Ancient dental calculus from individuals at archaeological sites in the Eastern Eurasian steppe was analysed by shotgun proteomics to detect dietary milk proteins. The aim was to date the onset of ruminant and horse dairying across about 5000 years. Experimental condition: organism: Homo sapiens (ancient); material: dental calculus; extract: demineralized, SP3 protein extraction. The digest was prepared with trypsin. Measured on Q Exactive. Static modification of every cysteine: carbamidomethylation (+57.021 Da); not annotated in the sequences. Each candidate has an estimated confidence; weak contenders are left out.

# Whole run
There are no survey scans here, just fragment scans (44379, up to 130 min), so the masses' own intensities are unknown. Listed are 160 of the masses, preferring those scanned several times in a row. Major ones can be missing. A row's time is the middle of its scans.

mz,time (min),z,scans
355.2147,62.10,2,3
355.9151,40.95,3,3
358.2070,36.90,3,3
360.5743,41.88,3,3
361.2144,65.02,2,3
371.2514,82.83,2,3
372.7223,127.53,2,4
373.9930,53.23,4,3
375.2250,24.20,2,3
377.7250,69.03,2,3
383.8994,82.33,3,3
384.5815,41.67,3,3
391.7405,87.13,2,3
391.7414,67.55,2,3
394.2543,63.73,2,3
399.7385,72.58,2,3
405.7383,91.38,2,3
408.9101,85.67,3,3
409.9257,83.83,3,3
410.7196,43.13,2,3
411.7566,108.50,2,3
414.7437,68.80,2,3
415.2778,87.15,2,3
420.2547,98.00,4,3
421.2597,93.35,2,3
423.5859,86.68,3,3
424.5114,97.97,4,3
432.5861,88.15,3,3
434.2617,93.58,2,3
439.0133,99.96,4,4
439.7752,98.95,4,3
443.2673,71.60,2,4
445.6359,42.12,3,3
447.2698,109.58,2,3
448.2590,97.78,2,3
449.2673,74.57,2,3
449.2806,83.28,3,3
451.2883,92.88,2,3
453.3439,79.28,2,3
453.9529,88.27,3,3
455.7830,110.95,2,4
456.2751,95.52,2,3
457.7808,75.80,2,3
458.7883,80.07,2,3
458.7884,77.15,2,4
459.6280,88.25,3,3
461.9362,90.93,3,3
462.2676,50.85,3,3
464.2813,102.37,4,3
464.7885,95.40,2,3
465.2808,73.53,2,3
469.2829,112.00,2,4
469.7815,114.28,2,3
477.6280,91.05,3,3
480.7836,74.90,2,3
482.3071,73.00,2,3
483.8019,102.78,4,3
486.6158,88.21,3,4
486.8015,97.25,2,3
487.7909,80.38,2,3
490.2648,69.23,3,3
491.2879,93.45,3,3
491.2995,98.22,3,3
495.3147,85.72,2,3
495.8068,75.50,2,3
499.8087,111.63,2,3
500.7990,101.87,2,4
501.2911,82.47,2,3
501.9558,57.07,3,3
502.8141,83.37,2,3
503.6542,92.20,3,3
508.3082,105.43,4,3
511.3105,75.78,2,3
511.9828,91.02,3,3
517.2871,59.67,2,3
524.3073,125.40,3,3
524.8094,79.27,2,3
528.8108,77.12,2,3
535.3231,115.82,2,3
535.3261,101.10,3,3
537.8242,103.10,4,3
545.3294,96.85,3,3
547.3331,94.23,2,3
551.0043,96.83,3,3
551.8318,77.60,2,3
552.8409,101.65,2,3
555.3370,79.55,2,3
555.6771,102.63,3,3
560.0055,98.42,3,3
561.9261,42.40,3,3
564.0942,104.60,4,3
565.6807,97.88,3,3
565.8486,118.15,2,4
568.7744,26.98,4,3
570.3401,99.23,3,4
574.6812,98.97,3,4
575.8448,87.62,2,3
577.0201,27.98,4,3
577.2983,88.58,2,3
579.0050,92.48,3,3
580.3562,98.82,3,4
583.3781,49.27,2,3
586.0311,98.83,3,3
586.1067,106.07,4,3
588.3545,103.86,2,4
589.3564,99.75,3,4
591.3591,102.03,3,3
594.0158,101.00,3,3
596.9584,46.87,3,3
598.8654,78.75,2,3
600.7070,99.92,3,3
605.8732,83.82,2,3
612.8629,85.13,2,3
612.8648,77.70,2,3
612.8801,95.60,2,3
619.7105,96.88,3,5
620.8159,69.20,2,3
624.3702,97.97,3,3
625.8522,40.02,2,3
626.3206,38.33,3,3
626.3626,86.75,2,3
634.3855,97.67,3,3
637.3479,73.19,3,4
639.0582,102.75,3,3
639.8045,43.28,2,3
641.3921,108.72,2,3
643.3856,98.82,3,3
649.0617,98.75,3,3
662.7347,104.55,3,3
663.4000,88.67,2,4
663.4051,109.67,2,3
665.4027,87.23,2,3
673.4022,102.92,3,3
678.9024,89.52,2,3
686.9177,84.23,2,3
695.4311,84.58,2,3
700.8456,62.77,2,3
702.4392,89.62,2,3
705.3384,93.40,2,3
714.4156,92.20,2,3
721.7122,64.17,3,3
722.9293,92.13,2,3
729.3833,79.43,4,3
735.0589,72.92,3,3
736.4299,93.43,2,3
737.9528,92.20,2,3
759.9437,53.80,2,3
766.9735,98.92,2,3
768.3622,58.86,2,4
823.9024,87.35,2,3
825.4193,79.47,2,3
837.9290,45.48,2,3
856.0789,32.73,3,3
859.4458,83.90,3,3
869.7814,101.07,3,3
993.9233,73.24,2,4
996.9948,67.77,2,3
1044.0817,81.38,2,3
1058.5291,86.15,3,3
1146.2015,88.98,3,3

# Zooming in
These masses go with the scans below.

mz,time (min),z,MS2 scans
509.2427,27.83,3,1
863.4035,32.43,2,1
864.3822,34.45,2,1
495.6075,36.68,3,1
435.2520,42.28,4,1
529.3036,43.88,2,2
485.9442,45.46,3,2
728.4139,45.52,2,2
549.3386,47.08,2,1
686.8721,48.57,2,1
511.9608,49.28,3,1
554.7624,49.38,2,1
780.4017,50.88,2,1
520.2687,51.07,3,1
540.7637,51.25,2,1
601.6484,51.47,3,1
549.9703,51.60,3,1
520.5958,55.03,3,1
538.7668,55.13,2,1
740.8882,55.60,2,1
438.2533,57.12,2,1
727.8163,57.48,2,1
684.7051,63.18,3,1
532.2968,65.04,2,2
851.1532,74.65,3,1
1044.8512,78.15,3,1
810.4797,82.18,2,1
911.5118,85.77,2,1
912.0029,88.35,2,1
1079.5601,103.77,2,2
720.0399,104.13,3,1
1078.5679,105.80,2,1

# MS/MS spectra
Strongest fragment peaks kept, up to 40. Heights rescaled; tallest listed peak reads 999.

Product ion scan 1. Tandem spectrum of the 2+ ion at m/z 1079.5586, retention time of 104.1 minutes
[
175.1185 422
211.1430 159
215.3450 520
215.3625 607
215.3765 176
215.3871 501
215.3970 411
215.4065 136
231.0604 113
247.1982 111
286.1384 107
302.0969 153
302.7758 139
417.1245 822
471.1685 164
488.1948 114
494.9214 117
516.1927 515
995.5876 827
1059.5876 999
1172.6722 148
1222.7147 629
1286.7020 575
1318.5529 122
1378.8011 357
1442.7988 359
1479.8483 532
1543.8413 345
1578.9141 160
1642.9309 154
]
Likeliest peptide: DDADVVTGVNLPM[Oxidation]VIEVLSR
Conf.: 99%
Alternative assignments: none
Fragment matches: 1059.5876 = y9 | 995.5876 = y9-CH4SO | 417.1245 = b4 | 1222.7147 = y11-CH4SO | 1286.7020 = y11 | 1479.8483 = y14-CH4SO | 516.1927 = b5 | 175.1185 = y1 | 1442.7988 = y13 | 1378.8011 = y13-CH4SO | 1543.8413 = y14 | 1578.9141 = y15-CH4SO | 211.1430 = int. LP | 1642.9309 = y15 | 302.0969 = b3 | 1172.6722 = y10 | 488.1948 = a5 | 231.0604 = b2 | 286.1384 = int. ADV

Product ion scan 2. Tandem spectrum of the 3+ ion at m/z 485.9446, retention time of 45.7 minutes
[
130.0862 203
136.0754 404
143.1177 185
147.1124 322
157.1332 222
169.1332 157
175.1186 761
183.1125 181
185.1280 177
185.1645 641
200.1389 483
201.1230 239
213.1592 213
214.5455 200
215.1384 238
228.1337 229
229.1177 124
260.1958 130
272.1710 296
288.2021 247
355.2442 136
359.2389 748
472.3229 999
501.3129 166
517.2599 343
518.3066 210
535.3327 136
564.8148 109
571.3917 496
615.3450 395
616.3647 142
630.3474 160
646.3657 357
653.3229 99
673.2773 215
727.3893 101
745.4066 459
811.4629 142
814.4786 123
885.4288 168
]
Likeliest peptide: VIKDADGGEVIAIR
Conf.: 99%
Alternative assignments: none
Fragment matches: 472.3229 = y4 | 175.1186 = y1 | 359.2389 = y3 | 185.1645 = a2 | 571.3917 = y5 | 288.2021 = y2 | 213.1592 = b2 | 885.4288 = b9 | 814.4786 = y8

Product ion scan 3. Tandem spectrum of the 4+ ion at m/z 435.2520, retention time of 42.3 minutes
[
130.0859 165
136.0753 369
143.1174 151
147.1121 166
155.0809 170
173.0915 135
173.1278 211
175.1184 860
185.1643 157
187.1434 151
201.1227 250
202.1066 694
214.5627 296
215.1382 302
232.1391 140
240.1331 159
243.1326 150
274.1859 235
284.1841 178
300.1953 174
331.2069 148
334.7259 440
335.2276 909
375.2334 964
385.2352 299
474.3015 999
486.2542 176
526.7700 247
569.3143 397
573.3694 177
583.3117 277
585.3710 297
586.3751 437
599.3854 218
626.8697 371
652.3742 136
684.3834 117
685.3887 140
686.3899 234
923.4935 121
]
Likeliest peptide: IEKDPERPSIVVTVR
Conf.: 99%
Alternative assignments: none
Fragment matches: 474.3015 = y4 | 375.2334 = y3 | 175.1184 = y1 | 334.7259 = y6-H2O++ | 626.8697 = y11++ | 215.1382 = a2 | 583.3117 = b5 | 201.1227 = int. SI | 526.7700 = b9++ | 274.1859 = y2 | 173.1278 = int. SI-CO | 573.3694 = y5 | 486.2542 = b4 | 243.1326 = b2 | 684.3834 = y12++

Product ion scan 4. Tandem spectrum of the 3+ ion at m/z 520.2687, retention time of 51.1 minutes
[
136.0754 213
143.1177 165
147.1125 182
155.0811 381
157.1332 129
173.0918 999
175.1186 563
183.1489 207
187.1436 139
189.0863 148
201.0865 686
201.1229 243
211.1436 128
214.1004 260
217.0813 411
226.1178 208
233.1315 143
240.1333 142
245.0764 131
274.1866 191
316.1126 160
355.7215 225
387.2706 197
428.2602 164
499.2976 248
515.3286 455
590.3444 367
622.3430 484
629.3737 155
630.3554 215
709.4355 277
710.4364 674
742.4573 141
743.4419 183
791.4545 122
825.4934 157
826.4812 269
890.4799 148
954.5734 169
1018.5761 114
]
Likeliest peptide: AEDPEKM[Oxidation]LNQLVR
Conf.: 99%
Alternative assignments: none
Fragment matches: 173.0918 = a2 | 201.0865 = b2 | 175.1186 = y1 | 622.3430 = y10++ | 515.3286 = y4 | 590.3444 = y10-CH4SO++ | 387.2706 = y3 | 274.1866 = y2 | 316.1126 = b3 | 825.4934 = y7-CH4SO | 629.3737 = y5 | 742.4573 = y6

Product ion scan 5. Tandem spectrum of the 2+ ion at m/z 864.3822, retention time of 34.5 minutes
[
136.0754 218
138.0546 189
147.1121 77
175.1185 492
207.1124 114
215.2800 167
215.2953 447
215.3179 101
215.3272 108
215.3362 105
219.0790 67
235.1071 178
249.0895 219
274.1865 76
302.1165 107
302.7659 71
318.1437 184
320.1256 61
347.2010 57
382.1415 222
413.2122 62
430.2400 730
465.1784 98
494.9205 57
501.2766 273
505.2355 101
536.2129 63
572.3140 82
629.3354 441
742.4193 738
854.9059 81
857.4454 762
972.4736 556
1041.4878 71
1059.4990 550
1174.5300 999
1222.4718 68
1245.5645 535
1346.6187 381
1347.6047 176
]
Likeliest peptide: YAM[Oxidation]TAN[Deamidated]SDN[Deamidated]LGAAPSAR
Conf.: 99%
Alternative assignments: none
Fragment matches: 1174.5300 = y12 | 857.4454 = y9 | 742.4193 = y8 | 430.2400 = y4 | 972.4736 = y10 | 1059.4990 = y11 | 1245.5645 = y13 | 175.1185 = y1 | 629.3354 = y7 | 1346.6187 = y14 | 501.2766 = y5 | 382.1415 = b3 | 249.0895 = int. M[Oxidation]T | 136.0754 = imm. Y | 318.1437 = b3-CH4SO | 235.1071 = b2 | 207.1124 = a2 | 302.1165 = int. AM[Oxidation]T-H2O | 465.1784 = b4-H2O | 572.3140 = y6 | 1041.4878 = y11-H2O | 219.0790 = int. AM[Oxidation] | 536.2129 = b5-H2O | 413.2122 = y4-NH3 | 320.1256 = int. AM[Oxidation]T

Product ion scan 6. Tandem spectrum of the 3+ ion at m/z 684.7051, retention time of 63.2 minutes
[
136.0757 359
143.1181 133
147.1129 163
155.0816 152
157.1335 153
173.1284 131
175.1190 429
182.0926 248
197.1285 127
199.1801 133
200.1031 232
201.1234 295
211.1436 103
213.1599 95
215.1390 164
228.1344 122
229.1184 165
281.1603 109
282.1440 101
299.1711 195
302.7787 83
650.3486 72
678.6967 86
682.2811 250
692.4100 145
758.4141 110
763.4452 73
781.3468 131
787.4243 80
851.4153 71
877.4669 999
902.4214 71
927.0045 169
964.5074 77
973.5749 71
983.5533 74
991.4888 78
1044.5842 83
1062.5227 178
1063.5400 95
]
Likeliest peptide: QAVPLIRPDAPLVGTGM[Dioxidation]ER
Conf.: 35%
Alternative assignments: none
Fragment matches: 877.4669 = y16++ | 175.1190 = y1 | 682.2811 = y6 | 182.0926 = b2-H2O | 200.1031 = b2 | 299.1711 = b3 | 1062.5227 = y10 | 927.0045 = y17++ | 692.4100 = int. PLIRPD | 781.3468 = y7 | 197.1285 = int. VP | 281.1603 = b3-H2O | 211.1436 = int. PL | 282.1440 = b3-NH3 | 213.1599 = int. LV | 678.6967 = precursor-H2O+++ | 1044.5842 = b10-NH3 | 991.4888 = y9

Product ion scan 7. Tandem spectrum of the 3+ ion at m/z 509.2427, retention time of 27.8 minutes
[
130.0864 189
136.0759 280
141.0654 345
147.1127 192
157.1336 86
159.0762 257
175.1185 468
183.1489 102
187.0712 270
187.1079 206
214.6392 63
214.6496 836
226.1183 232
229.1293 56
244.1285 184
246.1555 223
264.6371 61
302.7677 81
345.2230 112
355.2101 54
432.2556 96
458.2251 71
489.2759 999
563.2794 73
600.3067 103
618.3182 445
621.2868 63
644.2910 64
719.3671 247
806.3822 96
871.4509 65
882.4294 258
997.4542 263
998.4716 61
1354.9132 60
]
Likeliest peptide: ADVDKDYTEGSVAR
Conf.: 99%
Alternative assignments: none
Fragment matches: 489.2759 = y5 | 175.1185 = y1 | 618.3182 = y6 | 136.0759 = imm. Y | 187.0712 = b2 | 997.4542 = y9 | 882.4294 = y8 | 159.0762 = a2 | 719.3671 = y7 | 246.1555 = y2 | 187.1079 = int. SV | 244.1285 = int. DK | 345.2230 = y3 | 600.3067 = y6-H2O | 432.2556 = y4 | 563.2794 = y10++ | 458.2251 = int. DVDK | 644.2910 = b6 | 229.1293 = y2-NH3

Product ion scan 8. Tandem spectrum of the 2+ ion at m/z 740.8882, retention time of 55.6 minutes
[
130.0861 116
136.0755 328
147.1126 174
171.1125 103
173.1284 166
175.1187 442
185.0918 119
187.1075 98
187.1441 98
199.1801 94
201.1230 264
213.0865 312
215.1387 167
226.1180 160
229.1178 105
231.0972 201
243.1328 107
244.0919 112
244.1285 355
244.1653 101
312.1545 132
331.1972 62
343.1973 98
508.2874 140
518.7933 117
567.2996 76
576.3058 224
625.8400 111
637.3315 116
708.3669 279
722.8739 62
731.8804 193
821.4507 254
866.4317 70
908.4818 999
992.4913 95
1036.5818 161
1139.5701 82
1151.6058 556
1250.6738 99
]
Likeliest peptide: ETVN[Deamidated]KSLAEFVSR
Conf.: 99%
Alternative assignments: none
Fragment matches: 908.4818 = y8 | 1151.6058 = y10 | 175.1187 = y1 | 244.1285 = int. N[Deamidated]K | 213.0865 = b2-H2O | 708.3669 = y6 | 201.1230 = int. TV | 821.4507 = y7 | 576.3058 = y10++ | 231.0972 = b2 | 731.8804 = precursor-H2O++ | 173.1284 = int. TV-CO | 1036.5818 = y9 | 508.2874 = y4 | 312.1545 = b3-H2O | 518.7933 = y9++ | 637.3315 = y5 | 625.8400 = y11++ | 1250.6738 = y11 | 343.1973 = int. VN[Deamidated]K | 187.1075 = int. VS | 567.2996 = y10-H2O++

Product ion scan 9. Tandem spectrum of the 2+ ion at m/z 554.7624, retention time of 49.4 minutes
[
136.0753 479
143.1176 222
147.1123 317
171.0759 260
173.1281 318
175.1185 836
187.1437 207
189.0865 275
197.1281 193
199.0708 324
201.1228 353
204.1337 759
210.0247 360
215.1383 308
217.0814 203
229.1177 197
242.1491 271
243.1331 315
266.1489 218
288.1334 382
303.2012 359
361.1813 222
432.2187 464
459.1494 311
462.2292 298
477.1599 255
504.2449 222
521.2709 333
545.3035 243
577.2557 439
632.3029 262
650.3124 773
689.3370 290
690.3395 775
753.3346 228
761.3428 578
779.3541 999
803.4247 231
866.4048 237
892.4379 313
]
Likeliest peptide: ESLEEW[Dioxidation]VGK
Conf.: 90%
Alternative assignments: none
Fragment matches: 779.3541 = y6 | 650.3124 = y5 | 204.1337 = y2 | 761.3428 = y6-H2O | 303.2012 = y3 | 521.2709 = y4 | 199.0708 = b2-H2O | 147.1123 = y1 | 892.4379 = y7 | 459.1494 = int. EEW[Dioxidation]-H2O | 189.0865 = a2 | 632.3029 = y5-H2O | 477.1599 = int. EEW[Dioxidation] | 504.2449 = y4-NH3 | 217.0814 = b2

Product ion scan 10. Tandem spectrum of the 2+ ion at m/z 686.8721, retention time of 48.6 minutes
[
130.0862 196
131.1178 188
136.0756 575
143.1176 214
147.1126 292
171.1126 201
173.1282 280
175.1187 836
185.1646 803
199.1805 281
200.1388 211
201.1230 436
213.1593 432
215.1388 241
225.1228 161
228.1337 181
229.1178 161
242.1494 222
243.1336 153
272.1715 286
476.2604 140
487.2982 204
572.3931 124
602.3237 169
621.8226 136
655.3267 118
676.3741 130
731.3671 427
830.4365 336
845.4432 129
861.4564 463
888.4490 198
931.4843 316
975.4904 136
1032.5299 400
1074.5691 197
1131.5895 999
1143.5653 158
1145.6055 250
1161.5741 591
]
Likeliest peptide: IQGGGVGQTVGFPR
Conf.: 99%
Alternative assignments: none
Fragment matches: 1131.5895 = y12 | 175.1187 = y1 | 861.4564 = y8 | 272.1715 = y2 | 242.1494 = b2 | 1074.5691 = y11 | 225.1228 = b2-NH3 | 476.2604 = y4 | 676.3741 = y6

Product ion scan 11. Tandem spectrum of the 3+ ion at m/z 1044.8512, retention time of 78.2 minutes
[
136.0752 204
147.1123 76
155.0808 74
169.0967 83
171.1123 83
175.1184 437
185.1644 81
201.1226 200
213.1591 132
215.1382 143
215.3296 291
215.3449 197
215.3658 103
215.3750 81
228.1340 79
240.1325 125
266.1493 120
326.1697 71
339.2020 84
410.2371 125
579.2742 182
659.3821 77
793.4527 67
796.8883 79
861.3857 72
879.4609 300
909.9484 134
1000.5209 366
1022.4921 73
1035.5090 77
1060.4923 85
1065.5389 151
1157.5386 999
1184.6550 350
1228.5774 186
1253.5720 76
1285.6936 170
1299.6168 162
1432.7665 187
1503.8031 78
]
Likeliest peptide: AFEETFDVTAAAPAAVAVAAAPGAAGGEAAAEEK via the M+1 peak
Conf.: 60%
Alternative assignments: none
Fragment matches: 1157.5386 = y13 | 1228.5774 = y14 | 579.2742 = y13++ | 1299.6168 = y15 | 410.2371 = int. PAAVA | 240.1325 = int. AAP | 1060.4923 = y12 | 339.2020 = int. PAAV | 147.1123 = y1 | 1253.5720 = b12 | 861.3857 = y9

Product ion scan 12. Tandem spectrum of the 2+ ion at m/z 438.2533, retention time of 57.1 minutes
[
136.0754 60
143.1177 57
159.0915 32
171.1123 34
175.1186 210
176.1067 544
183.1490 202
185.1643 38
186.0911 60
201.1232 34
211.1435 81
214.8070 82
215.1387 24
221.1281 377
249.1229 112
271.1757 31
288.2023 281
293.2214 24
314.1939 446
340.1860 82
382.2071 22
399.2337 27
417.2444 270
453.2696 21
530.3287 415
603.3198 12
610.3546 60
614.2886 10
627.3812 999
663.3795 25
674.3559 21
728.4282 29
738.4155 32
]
Likeliest peptide: FTPLELR
Conf.: 99%
Alternative assignments: none
Fragment matches: 627.3812 = y5 | 314.1939 = y5++ | 530.3287 = y4 | 221.1281 = a2 | 288.2023 = y2 | 417.2444 = y3 | 175.1186 = y1 | 183.1490 = int. PL-CO | 249.1229 = b2 | 340.1860 = int. PLE | 211.1435 = int. PL | 610.3546 = y5-NH3 | 271.1757 = y2-NH3 | 728.4282 = y6 | 399.2337 = y3-H2O | 453.2696 = int. PLEL

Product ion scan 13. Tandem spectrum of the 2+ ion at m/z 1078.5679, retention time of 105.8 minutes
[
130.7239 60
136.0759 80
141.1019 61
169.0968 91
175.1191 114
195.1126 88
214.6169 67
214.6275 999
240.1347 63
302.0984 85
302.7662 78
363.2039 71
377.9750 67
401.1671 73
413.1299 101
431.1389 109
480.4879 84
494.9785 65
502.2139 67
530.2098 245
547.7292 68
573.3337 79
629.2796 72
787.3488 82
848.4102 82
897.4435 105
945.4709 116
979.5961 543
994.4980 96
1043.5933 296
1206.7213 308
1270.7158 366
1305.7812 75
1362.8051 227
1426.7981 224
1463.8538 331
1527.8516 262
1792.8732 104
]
Likeliest peptide: unassigned

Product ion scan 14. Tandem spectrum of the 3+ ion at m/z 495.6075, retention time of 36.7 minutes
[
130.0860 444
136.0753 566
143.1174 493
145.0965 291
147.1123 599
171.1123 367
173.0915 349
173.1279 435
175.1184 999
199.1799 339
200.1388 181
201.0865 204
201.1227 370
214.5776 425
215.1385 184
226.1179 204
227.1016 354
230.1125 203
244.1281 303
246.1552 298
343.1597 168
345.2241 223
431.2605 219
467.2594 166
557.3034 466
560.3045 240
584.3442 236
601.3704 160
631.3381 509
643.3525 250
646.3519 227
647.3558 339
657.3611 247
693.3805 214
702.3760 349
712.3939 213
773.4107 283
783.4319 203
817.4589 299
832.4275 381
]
Likeliest peptide: LKAEAAQAAAEAAAAK
Conf.: 99%
Alternative assignments: none
Fragment matches: 147.1123 = y1 | 631.3381 = y7 | 130.0860 = y1-NH3 | 201.1227 = y2-NH3 | 702.3760 = y8 | 145.0965 = y3++ | 773.4107 = y9 | 560.3045 = y6 | 584.3442 = b6 | 431.2605 = y5 | 712.3939 = b7 | 783.4319 = b8 | 200.1388 = y2-H2O | 343.1597 = int. AEAA

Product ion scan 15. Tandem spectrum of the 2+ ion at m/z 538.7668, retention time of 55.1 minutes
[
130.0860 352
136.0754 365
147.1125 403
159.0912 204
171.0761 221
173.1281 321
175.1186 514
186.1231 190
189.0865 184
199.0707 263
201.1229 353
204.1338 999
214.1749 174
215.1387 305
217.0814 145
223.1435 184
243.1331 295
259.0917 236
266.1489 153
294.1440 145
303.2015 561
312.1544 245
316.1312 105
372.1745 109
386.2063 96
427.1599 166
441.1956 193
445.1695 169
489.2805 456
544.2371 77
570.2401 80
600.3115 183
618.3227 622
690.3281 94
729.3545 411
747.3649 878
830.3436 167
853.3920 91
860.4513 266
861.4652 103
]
Relative to scan 9, this peptide measures about 31.99 Da lighter. Recurring here: scan 9's b2, y1, y2 and y3. Moved by the same mass: that scan's y4 to 489.2805, y5 to 618.3227, y6 to 747.3649, y7 to 860.4513.
Likeliest peptide: ESLEEWVGK
Conf.: 99%
Alternative assignments: none
Fragment matches: 204.1338 = y2 | 747.3649 = y6 | 618.3227 = y5 | 303.2015 = y3 | 489.2805 = y4 | 729.3545 = y6-H2O | 147.1125 = y1 | 201.1229 = int. SL | 130.0860 = y1-NH3 | 173.1281 = int. SL-CO | 215.1387 = int. LE-CO | 243.1331 = int. LE | 860.4513 = y7 | 199.0707 = b2-H2O | 312.1544 = b3-H2O | 259.0917 = int. EE | 159.0912 = imm. W | 441.1956 = b4-H2O | 186.1231 = y2-H2O | 189.0865 = a2 | 600.3115 = y5-H2O | 445.1695 = int. EEW | 427.1599 = int. EEW-H2O | 217.0814 = b2 | 372.1745 = int. LEE | 316.1312 = int. EW | 570.2401 = b5-H2O | 544.2371 = int. EEWV

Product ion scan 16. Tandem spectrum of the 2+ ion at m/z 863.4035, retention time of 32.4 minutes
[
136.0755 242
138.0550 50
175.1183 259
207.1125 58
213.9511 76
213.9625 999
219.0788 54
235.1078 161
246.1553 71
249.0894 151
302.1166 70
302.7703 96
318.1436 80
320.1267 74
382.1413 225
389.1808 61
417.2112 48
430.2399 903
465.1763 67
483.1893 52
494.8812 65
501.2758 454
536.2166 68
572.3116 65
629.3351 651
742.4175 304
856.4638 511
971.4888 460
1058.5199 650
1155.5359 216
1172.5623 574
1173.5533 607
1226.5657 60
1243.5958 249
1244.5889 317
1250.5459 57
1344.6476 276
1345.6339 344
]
Relative to scan 5, the neutral mass is about 1.96 Da lighter. Recurring here: scan 5's b2, b3, y1, y4, y5, y6, y7 and y8. Moved by the same mass: that scan's y12 to 1172.5623, y13 to 1243.5958, y14 to 1344.6476.
Likeliest peptide: YAM[Oxidation]TANSDNLGAAPSAR
Conf.: 90%
Alternative assignments: none
Fragment matches: 430.2399 = y4 | 629.3351 = y7 | 1058.5199 = y11 | 1172.5623 = y12 | 856.4638 = y9 | 971.4888 = y10 | 501.2758 = y5 | 1244.5889 = y13 13C | 742.4175 = y8 | 1344.6476 = y14 | 175.1183 = y1 | 1243.5958 = y13 | 136.0755 = imm. Y | 382.1413 = b3 | 1155.5359 = y12-NH3 | 235.1078 = b2 | 249.0894 = int. M[Oxidation]T | 318.1436 = b3-CH4SO | 320.1267 = int. AM[Oxidation]T | 246.1553 = y2 | 302.1166 = int. AM[Oxidation]T-H2O | 536.2166 = b5-H2O | 465.1763 = b4-H2O | 572.3116 = y6 | 1226.5657 = y13-NH3 | 207.1125 = a2 | 219.0788 = int. AM[Oxidation] | 483.1893 = b4

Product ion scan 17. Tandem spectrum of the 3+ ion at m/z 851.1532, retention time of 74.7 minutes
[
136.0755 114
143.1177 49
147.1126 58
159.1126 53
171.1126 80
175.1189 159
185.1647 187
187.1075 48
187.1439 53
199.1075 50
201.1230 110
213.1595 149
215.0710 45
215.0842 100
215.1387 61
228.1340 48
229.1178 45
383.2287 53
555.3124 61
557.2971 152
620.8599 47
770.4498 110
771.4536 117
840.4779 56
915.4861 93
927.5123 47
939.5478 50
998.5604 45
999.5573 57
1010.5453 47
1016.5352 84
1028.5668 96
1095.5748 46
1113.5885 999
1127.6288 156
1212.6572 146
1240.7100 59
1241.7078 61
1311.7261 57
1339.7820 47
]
Likeliest peptide: VISTPDSKVTVLVVPTNEELAIAR
Conf.: 90%
Alternative assignments: none
Fragment matches: 1113.5885 = y10 | 185.1647 = a2 | 175.1189 = y1 | 1127.6288 = b11 | 557.2971 = y10++ | 213.1595 = b2 | 1212.6572 = y11 | 201.1230 = int. IS | 1028.5668 = b10 | 915.4861 = y8 | 1016.5352 = y9 | 171.1126 = int. TP-CO | 555.3124 = b11-H2O++ | 1241.7078 = b12 13C | 1240.7100 = b12 | 1311.7261 = y12 | 383.2287 = b4-H2O | 199.1075 = int. TP | 620.8599 = b12++ | 927.5123 = b9 | 1339.7820 = b13 | 1010.5453 = b10-H2O | 1095.5748 = y10-H2O

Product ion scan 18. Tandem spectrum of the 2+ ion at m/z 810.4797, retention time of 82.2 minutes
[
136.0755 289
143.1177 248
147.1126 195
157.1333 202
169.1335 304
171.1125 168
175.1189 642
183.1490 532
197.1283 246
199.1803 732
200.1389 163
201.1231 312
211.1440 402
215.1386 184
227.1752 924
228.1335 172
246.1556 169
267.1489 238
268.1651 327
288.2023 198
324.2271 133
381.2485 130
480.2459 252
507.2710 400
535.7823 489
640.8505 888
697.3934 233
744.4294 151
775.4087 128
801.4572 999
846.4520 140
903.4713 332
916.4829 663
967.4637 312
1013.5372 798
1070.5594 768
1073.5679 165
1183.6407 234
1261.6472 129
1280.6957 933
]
Likeliest peptide: IILPLGPDGGASQILR
Conf.: 99%
Alternative assignments: none
Fragment matches: 801.4572 = y8 | 1280.6957 = y13 | 227.1752 = b2 | 640.8505 = y13++ | 1013.5372 = y10 | 1070.5594 = y11 | 199.1803 = a2 | 916.4829 = y9 | 175.1189 = y1 | 183.1490 = int. LP-CO | 535.7823 = y11++ | 211.1440 = int. LP | 507.2710 = y10++ | 268.1651 = int. PLG | 480.2459 = int. PLGPD | 143.1177 = int. LG-CO | 1183.6407 = y12 | 697.3934 = y14++ | 288.2023 = y2 | 171.1125 = int. LG | 744.4294 = y7 | 324.2271 = int. ILP | 381.2485 = int. LPLG

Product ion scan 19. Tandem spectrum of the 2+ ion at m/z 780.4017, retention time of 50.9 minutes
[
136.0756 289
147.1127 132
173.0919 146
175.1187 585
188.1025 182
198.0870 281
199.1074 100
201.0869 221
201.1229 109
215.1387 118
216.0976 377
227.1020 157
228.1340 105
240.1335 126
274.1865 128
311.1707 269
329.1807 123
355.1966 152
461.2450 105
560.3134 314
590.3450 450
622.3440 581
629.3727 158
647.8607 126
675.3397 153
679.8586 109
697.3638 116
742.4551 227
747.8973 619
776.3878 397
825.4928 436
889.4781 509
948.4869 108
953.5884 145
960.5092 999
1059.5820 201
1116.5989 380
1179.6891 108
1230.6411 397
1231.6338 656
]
Likeliest peptide: AEDPEKM[Oxidation]LNQLVR via the M+1 peak
Conf.: 98%
Alternative assignments: none
Fragment matches: 747.8973 = precursor-CH4SO++ | 175.1187 = y1 | 622.3440 = y10++ | 590.3450 = y10-CH4SO++ | 825.4928 = y7-CH4SO | 742.4551 = y6 | 201.0869 = b2 | 629.3727 = y5 | 355.1966 = int. PEK | 173.0919 = a2 | 953.5884 = y8-CH4SO | 274.1865 = y2 | 647.8607 = y11-CH4SO++ | 679.8586 = y11++ | 1179.6891 = y10-CH4SO

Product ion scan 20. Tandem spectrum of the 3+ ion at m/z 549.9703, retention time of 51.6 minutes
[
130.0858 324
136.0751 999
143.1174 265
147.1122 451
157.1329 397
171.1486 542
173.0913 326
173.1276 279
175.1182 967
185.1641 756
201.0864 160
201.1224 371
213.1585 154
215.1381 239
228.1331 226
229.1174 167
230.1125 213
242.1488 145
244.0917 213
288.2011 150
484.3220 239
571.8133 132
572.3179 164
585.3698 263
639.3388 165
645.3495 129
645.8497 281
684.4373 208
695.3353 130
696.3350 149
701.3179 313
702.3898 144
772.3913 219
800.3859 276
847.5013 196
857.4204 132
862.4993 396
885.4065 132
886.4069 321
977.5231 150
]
Likeliest peptide: VVTAGATADPVKDYLK
Conf.: 90%
Alternative assignments: none
Fragment matches: 136.0751 = imm. Y | 171.1486 = a2 | 147.1122 = y1 | 862.4993 = y7 | 130.0858 = y1-NH3 | 230.1125 = int. TAG | 639.3388 = y12++ | 977.5231 = y8

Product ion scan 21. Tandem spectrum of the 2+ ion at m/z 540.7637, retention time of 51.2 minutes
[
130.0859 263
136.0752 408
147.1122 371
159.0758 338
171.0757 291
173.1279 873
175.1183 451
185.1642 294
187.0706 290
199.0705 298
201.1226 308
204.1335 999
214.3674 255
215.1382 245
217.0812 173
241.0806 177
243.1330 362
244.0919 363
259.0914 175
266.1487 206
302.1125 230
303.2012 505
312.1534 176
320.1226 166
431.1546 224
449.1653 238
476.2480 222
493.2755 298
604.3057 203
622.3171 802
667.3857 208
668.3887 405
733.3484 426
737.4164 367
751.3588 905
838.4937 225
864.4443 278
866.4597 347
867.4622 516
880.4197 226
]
Relative to scan 15, the neutral mass is about 3.99 Da heavier. Recurring here: scan 15's b2, y1, y2 and y3. Moved by the same mass: scan 15's y4 to 493.2755, y5 to 622.3171, y6 to 751.3588, y7 to 864.4443.
Likeliest peptide: ESLEEW[Trp->Kynurenin]VGK
Conf.: 90%
Alternative assignments: none
Fragment matches: 204.1335 = y2 | 751.3588 = y6 | 173.1279 = int. SL-CO | 622.3171 = y5 | 303.2012 = y3 | 733.3484 = y6-H2O | 147.1122 = y1 | 243.1330 = int. LE | 201.1226 = int. SL | 199.0705 = b2-H2O | 493.2755 = y4 | 864.4443 = y7 | 130.0859 = y1-NH3 | 215.1382 = int. LE-CO | 449.1653 = int. EEW[Trp->Kynurenin] | 302.1125 = int. EW[Trp->Kynurenin]-H2O | 431.1546 = int. EEW[Trp->Kynurenin]-H2O | 604.3057 = y5-H2O | 241.0806 = int. EE-H2O | 312.1534 = b3-H2O | 259.0914 = int. EE | 217.0812 = b2 | 320.1226 = int. EW[Trp->Kynurenin]

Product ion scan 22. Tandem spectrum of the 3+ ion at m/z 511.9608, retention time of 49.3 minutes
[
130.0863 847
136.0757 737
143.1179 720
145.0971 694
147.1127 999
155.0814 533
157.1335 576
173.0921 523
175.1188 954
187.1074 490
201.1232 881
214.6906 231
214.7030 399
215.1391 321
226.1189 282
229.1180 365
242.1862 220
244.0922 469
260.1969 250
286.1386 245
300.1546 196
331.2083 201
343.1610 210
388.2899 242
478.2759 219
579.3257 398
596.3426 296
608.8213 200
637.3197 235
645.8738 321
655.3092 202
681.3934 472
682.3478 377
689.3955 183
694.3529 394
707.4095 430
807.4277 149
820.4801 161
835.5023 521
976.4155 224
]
Likeliest peptide: ATAVDQIKGFDKLK
Conf.: 99%
Alternative assignments: none
Fragment matches: 147.1127 = y1 | 130.0863 = y1-NH3 | 145.0971 = a2 | 155.0814 = b2-H2O | 173.0921 = b2 | 835.5023 = y7 | 681.3934 = y12++ | 244.0922 = int. DQ | 707.4095 = y6 | 645.8738 = y11++ | 596.3426 = y10++ | 226.1189 = b3-H2O | 260.1969 = y2 | 286.1386 = int. AVD | 388.2899 = y3 | 242.1862 = y2-H2O | 343.1610 = int. VDQ | 689.3955 = y6-H2O

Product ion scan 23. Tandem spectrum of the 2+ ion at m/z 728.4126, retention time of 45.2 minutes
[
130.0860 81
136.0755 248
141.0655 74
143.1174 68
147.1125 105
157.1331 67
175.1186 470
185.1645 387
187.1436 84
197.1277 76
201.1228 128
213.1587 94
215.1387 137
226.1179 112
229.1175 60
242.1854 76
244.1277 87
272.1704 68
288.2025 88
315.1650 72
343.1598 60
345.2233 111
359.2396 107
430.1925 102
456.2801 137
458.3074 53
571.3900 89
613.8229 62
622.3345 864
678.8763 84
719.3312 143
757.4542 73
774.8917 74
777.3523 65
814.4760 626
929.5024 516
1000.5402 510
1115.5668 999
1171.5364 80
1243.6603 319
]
The same neutral mass as scan 2, in a different charge state. The peaks in common include scan 2's b2, y1, y2, y3, y5 and y8.
Likeliest peptide: VIKDADGGEVIAIR
Conf.: 99%
Alternative assignments: none
Fragment matches: 1115.5668 = y11 | 622.3345 = y12++ | 814.4760 = y8 | 929.5024 = y9 | 1000.5402 = y10 | 175.1186 = y1 | 185.1645 = a2 | 1243.6603 = y12 | 456.2801 = b4 | 201.1228 = int. EV-CO | 359.2396 = y3 | 430.1925 = int. KDAD | 213.1587 = b2 | 571.3900 = y5 | 288.2025 = y2 | 244.1277 = int. KD | 678.8763 = y13++ | 242.1854 = int. IK | 757.4542 = y7 | 315.1650 = int. KDA | 613.8229 = y12-NH3++ | 343.1598 = int. GGEV | 229.1175 = int. EV

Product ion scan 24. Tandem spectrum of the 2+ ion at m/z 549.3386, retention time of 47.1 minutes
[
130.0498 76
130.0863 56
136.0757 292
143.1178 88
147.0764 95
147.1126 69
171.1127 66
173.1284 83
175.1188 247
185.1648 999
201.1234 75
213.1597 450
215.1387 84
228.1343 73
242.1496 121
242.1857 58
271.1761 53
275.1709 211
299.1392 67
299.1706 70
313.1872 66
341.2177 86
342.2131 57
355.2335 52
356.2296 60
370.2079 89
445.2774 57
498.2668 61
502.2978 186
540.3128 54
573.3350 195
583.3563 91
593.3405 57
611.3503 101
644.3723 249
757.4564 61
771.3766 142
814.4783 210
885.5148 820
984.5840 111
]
Likeliest peptide: IVAGLAAGGLKQ
Conf.: 99%
Alternative assignments: none
Fragment matches: 185.1648 = a2 | 885.5148 = y10 | 213.1597 = b2 | 644.3723 = y7 | 275.1709 = y2 | 814.4783 = y9 | 573.3350 = y6 | 502.2978 = y5 | 242.1496 = int. AGL | 984.5840 = y11 | 147.0764 = y1 | 143.1178 = int. VA-CO | 341.2177 = b4 | 130.0498 = y1-NH3 | 228.1343 = int. VAG | 299.1706 = int. AGGL | 313.1872 = int. AGLA | 171.1127 = int. VA | 757.4564 = y8 | 356.2296 = int. GGLK | 242.1857 = int. LK | 445.2774 = y4

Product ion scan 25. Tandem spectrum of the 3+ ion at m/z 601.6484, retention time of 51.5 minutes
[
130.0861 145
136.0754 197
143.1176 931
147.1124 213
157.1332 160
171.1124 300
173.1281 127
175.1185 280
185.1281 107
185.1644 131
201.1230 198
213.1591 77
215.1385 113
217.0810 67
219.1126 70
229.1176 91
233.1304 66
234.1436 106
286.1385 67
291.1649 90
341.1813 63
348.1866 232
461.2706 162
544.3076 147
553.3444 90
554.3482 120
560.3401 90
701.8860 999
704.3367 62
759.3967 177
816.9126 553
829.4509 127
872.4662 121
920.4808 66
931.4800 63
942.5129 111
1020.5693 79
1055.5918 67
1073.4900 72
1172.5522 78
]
Likeliest peptide: AVN[Deamidated]DPERPYTVVLGGSK
Conf.: 99%
Alternative assignments: none
Fragment matches: 701.8860 = y13++ | 143.1176 = a2 | 816.9126 = y15++ | 171.1124 = b2 | 348.1866 = y4 | 147.1124 = y1 | 201.1230 = int. TV | 136.0754 = imm. Y | 759.3967 = y14++ | 461.2706 = y5 | 130.0861 = y1-NH3 | 185.1644 = int. VL-CO | 173.1281 = int. TV-CO | 234.1436 = y2 | 291.1649 = y3 | 560.3401 = y6 | 1020.5693 = y10 | 213.1591 = int. VL | 286.1385 = b3

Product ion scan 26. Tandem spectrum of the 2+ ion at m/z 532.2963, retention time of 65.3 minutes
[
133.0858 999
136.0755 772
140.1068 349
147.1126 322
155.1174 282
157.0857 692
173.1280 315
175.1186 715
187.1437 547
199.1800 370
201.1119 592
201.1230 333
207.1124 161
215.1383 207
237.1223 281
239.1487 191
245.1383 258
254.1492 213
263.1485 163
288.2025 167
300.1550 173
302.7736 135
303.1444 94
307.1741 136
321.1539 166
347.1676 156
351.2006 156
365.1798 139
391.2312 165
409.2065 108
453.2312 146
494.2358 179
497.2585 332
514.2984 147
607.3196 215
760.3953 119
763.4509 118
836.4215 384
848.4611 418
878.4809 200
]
Likeliest peptide: no peptide assigned

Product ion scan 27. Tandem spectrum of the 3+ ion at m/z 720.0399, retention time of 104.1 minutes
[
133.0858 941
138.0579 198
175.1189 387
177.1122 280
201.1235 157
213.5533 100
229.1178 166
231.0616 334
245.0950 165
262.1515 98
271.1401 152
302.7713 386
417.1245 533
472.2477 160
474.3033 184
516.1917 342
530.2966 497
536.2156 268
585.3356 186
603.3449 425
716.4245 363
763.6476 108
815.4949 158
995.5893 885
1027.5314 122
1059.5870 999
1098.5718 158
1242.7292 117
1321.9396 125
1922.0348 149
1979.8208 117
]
Same neutral mass as scan 1, in a different charge state and at about the same time. The peaks in common include that scan's b2, b4, b5, y1 and y9.
Likeliest peptide: DDADVVTGVNLPM[Oxidation]VIEVLSR
Conf.: 99%
Alternative assignments: none
Fragment matches: 1059.5870 = y9 | 995.5893 = y9-CH4SO | 417.1245 = b4 | 530.2966 = y9++ | 603.3449 = y5 | 175.1189 = y1 | 716.4245 = y6 | 516.1917 = b5 | 231.0616 = b2 | 585.3356 = y5-H2O | 474.3033 = y4 | 229.1178 = int. EV | 245.0950 = int. PM[Oxidation] | 815.4949 = y7 | 201.1235 = int. VT | 271.1401 = int. GVN | 262.1515 = y2

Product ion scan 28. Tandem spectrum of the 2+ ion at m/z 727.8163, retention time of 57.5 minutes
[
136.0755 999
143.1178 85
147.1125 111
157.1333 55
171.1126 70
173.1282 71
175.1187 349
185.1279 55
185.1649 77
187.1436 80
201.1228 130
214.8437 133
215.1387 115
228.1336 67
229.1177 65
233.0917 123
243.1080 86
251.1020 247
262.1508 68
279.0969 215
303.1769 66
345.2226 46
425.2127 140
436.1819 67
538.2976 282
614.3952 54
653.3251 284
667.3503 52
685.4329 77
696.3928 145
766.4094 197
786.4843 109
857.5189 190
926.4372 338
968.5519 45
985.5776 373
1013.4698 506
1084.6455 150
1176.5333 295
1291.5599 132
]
Likeliest peptide: YDYSCIDLYSR
Conf.: 99%
Alternative assignments: none
Fragment matches: 136.0755 = imm. Y | 1013.4698 = y8 | 175.1187 = y1 | 926.4372 = y7 | 1176.5333 = y9 | 653.3251 = y5 | 538.2976 = y4 | 251.1020 = a2 | 279.0969 = b2 | 766.4094 = y6 | 425.2127 = y3 | 1291.5599 = y10 | 201.1228 = int. ID-CO | 262.1508 = y2 | 229.1177 = int. ID

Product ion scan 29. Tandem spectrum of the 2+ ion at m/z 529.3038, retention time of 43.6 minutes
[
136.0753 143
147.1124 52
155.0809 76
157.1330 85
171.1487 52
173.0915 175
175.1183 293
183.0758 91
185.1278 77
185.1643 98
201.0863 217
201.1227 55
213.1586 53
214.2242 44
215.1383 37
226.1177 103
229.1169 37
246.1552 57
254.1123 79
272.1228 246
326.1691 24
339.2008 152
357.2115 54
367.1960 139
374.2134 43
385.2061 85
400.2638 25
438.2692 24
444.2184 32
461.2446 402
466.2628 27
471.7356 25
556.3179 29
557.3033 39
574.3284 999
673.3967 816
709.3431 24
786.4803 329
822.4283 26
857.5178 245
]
Likeliest peptide: EAALVLSQAR
Conf.: 99%
Alternative assignments: none
Fragment matches: 574.3284 = y5 | 673.3967 = y6 | 461.2446 = y4 | 786.4803 = y7 | 175.1183 = y1 | 272.1228 = b3 | 857.5178 = y8 | 201.0863 = b2 | 173.0915 = a2 | 367.1960 = b4-H2O | 185.1643 = int. LV-CO | 183.0758 = b2-H2O | 157.1330 = int. AL-CO | 385.2061 = b4 | 254.1123 = b3-H2O | 185.1278 = int. AL | 246.1552 = y2 | 201.1227 = int. LS | 357.2115 = a4 | 213.1586 = int. LV | 374.2134 = y3 | 557.3033 = y5-NH3 | 444.2184 = y4-NH3 | 556.3179 = y5-H2O | 466.2628 = b5-H2O

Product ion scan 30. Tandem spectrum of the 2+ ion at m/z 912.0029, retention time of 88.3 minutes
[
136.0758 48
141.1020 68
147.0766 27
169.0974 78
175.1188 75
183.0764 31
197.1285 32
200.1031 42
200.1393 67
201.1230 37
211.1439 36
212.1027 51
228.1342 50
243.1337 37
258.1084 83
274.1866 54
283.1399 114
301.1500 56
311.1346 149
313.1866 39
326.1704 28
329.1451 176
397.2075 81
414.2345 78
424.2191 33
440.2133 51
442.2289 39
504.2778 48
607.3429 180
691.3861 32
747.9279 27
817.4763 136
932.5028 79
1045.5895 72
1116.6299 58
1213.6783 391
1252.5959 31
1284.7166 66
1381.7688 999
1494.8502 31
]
Likeliest peptide: EAGALPAPALDSLITQ[Deamidated]VR
Conf.: 98%
Alternative assignments: none
Fragment matches: 1381.7688 = y13 | 1213.6783 = y11 | 607.3429 = y11++ | 329.1451 = b4 | 311.1346 = b4-H2O | 817.4763 = y7 | 258.1084 = b3 | 397.2075 = int. PALD | 932.5028 = y8 | 169.0974 = int. PA | 414.2345 = a5 | 175.1188 = y1 | 1045.5895 = y9 | 141.1020 = int. PA-CO | 1284.7166 = y12 | 1116.6299 = y10 | 301.1500 = a4 | 274.1866 = y2 | 504.2778 = y4 | 200.1031 = int. AGA | 442.2289 = b5 | 313.1866 = int. AGAL | 201.1230 = int. SL | 211.1439 = int. LP | 424.2191 = b5-H2O | 691.3861 = y13++ | 183.0764 = b2-H2O | 1494.8502 = y14 | 747.9279 = y14++

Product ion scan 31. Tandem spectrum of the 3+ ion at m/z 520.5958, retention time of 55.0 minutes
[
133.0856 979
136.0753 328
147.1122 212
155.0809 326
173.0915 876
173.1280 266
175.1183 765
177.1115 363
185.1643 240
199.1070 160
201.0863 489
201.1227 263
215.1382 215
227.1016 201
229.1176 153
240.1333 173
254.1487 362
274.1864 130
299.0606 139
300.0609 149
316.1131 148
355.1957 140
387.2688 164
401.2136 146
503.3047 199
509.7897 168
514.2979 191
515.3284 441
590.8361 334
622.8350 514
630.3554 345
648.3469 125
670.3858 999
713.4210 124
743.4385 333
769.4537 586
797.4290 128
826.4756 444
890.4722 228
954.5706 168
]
Relative to scan 4, the neutral mass is about 0.98 Da heavier. Shared peaks include scan 4's b2, b3, y1, y2, y3 and y4. Shifted by that mass, divided by the ion's charge: that scan's y5 to 630.3554, y6 to 743.4385, y10++ to 622.8350.
Likeliest peptide: AEDPEKM[Oxidation]LN[Deamidated]QLVR
Conf.: 98%
Alternative assignments: none
Fragment matches: 173.0915 = a2 | 175.1183 = y1 | 622.8350 = y10++ | 201.0863 = b2 | 826.4756 = y7-CH4SO | 515.3284 = y4 | 630.3554 = y5 | 590.8361 = y10-CH4SO++ | 743.4385 = y6 | 890.4722 = y7 | 954.5706 = y8-CH4SO | 509.7897 = y8++ | 387.2688 = y3 | 316.1131 = b3 | 355.1957 = int. PEK | 274.1864 = y2

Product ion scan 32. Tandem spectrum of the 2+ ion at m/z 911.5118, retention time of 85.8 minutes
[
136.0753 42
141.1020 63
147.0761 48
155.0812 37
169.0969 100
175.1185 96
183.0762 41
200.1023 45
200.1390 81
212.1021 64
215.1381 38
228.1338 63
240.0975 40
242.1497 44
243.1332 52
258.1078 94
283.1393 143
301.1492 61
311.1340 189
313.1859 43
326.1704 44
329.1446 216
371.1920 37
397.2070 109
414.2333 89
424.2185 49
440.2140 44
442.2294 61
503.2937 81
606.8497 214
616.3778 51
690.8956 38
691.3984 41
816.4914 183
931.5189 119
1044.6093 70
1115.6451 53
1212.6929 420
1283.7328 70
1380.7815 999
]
Relative to scan 30, this peptide measures about 0.98 Da lighter. Recurring here: that scan's b3, b4, b5 and y1. Moved by the same mass: scan 30's y4 to 503.2937, y7 to 816.4914, y8 to 931.5189, y9 to 1044.6093, y10 to 1115.6451.
Likeliest peptide: EAGALPAPALDSLITQVR
Conf.: 99%
Alternative assignments: none
Fragment matches: 1380.7815 = y13 | 1212.6929 = y11 | 329.1446 = b4 | 606.8497 = y11++ | 311.1340 = b4-H2O | 816.4914 = y7 | 931.5189 = y8 | 397.2070 = int. PALD | 169.0969 = int. PA | 175.1185 = y1 | 258.1078 = b3 | 414.2333 = a5 | 503.2937 = y4 | 200.1390 = int. QV-CO | 1044.6093 = y9 | 1283.7328 = y12 | 228.1338 = int. QV | 141.1020 = int. PA-CO | 301.1492 = a4 | 442.2294 = b5 | 1115.6451 = y10 | 616.3778 = y5 | 424.2185 = b5-H2O | 200.1023 = int. AGA | 242.1497 = int. GAL | 313.1859 = int. AGAL | 183.0762 = b2-H2O | 691.3984 = y13++ 13C | 240.0975 = b3-H2O | 215.1381 = int. IT | 690.8956 = y13++

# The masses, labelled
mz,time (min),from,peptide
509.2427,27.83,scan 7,ADVDKDYTEGSVAR
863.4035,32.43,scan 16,YAM[Oxidation]TANSDNLGAAPSAR
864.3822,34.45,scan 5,YAM[Oxidation]TAN[Deamidated]SDN[Deamidated]LGAAPSAR
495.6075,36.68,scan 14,LKAEAAQAAAEAAAAK
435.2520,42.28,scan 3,IEKDPERPSIVVTVR
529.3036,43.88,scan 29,EAALVLSQAR
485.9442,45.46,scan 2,VIKDADGGEVIAIR
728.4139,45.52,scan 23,VIKDADGGEVIAIR
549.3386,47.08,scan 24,IVAGLAAGGLKQ
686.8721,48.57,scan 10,IQGGGVGQTVGFPR
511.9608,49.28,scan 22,ATAVDQIKGFDKLK
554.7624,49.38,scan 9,ESLEEW[Dioxidation]VGK
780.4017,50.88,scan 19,AEDPEKM[Oxidation]LNQLVR via the M+1 peak
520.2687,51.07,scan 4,AEDPEKM[Oxidation]LNQLVR
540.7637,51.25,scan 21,ESLEEW[Trp->Kynurenin]VGK
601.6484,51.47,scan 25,AVN[Deamidated]DPERPYTVVLGGSK
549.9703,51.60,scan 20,VVTAGATADPVKDYLK
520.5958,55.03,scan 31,AEDPEKM[Oxidation]LN[Deamidated]QLVR
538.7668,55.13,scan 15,ESLEEWVGK
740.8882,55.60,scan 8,ETVN[Deamidated]KSLAEFVSR
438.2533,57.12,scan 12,FTPLELR
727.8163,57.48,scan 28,YDYSCIDLYSR
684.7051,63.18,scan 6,QAVPLIRPDAPLVGTGM[Dioxidation]ER (only a guess)
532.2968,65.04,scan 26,unknown
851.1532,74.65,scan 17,VISTPDSKVTVLVVPTNEELAIAR
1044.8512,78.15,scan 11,AFEETFDVTAAAPAAVAVAAAPGAAGGEAAAEEK via the M+1 peak (uncertain)
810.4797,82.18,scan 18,IILPLGPDGGASQILR
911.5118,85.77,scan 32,EAGALPAPALDSLITQVR
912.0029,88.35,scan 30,EAGALPAPALDSLITQ[Deamidated]VR
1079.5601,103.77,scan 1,DDADVVTGVNLPM[Oxidation]VIEVLSR
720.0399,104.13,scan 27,DDADVVTGVNLPM[Oxidation]VIEVLSR
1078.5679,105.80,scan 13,unknown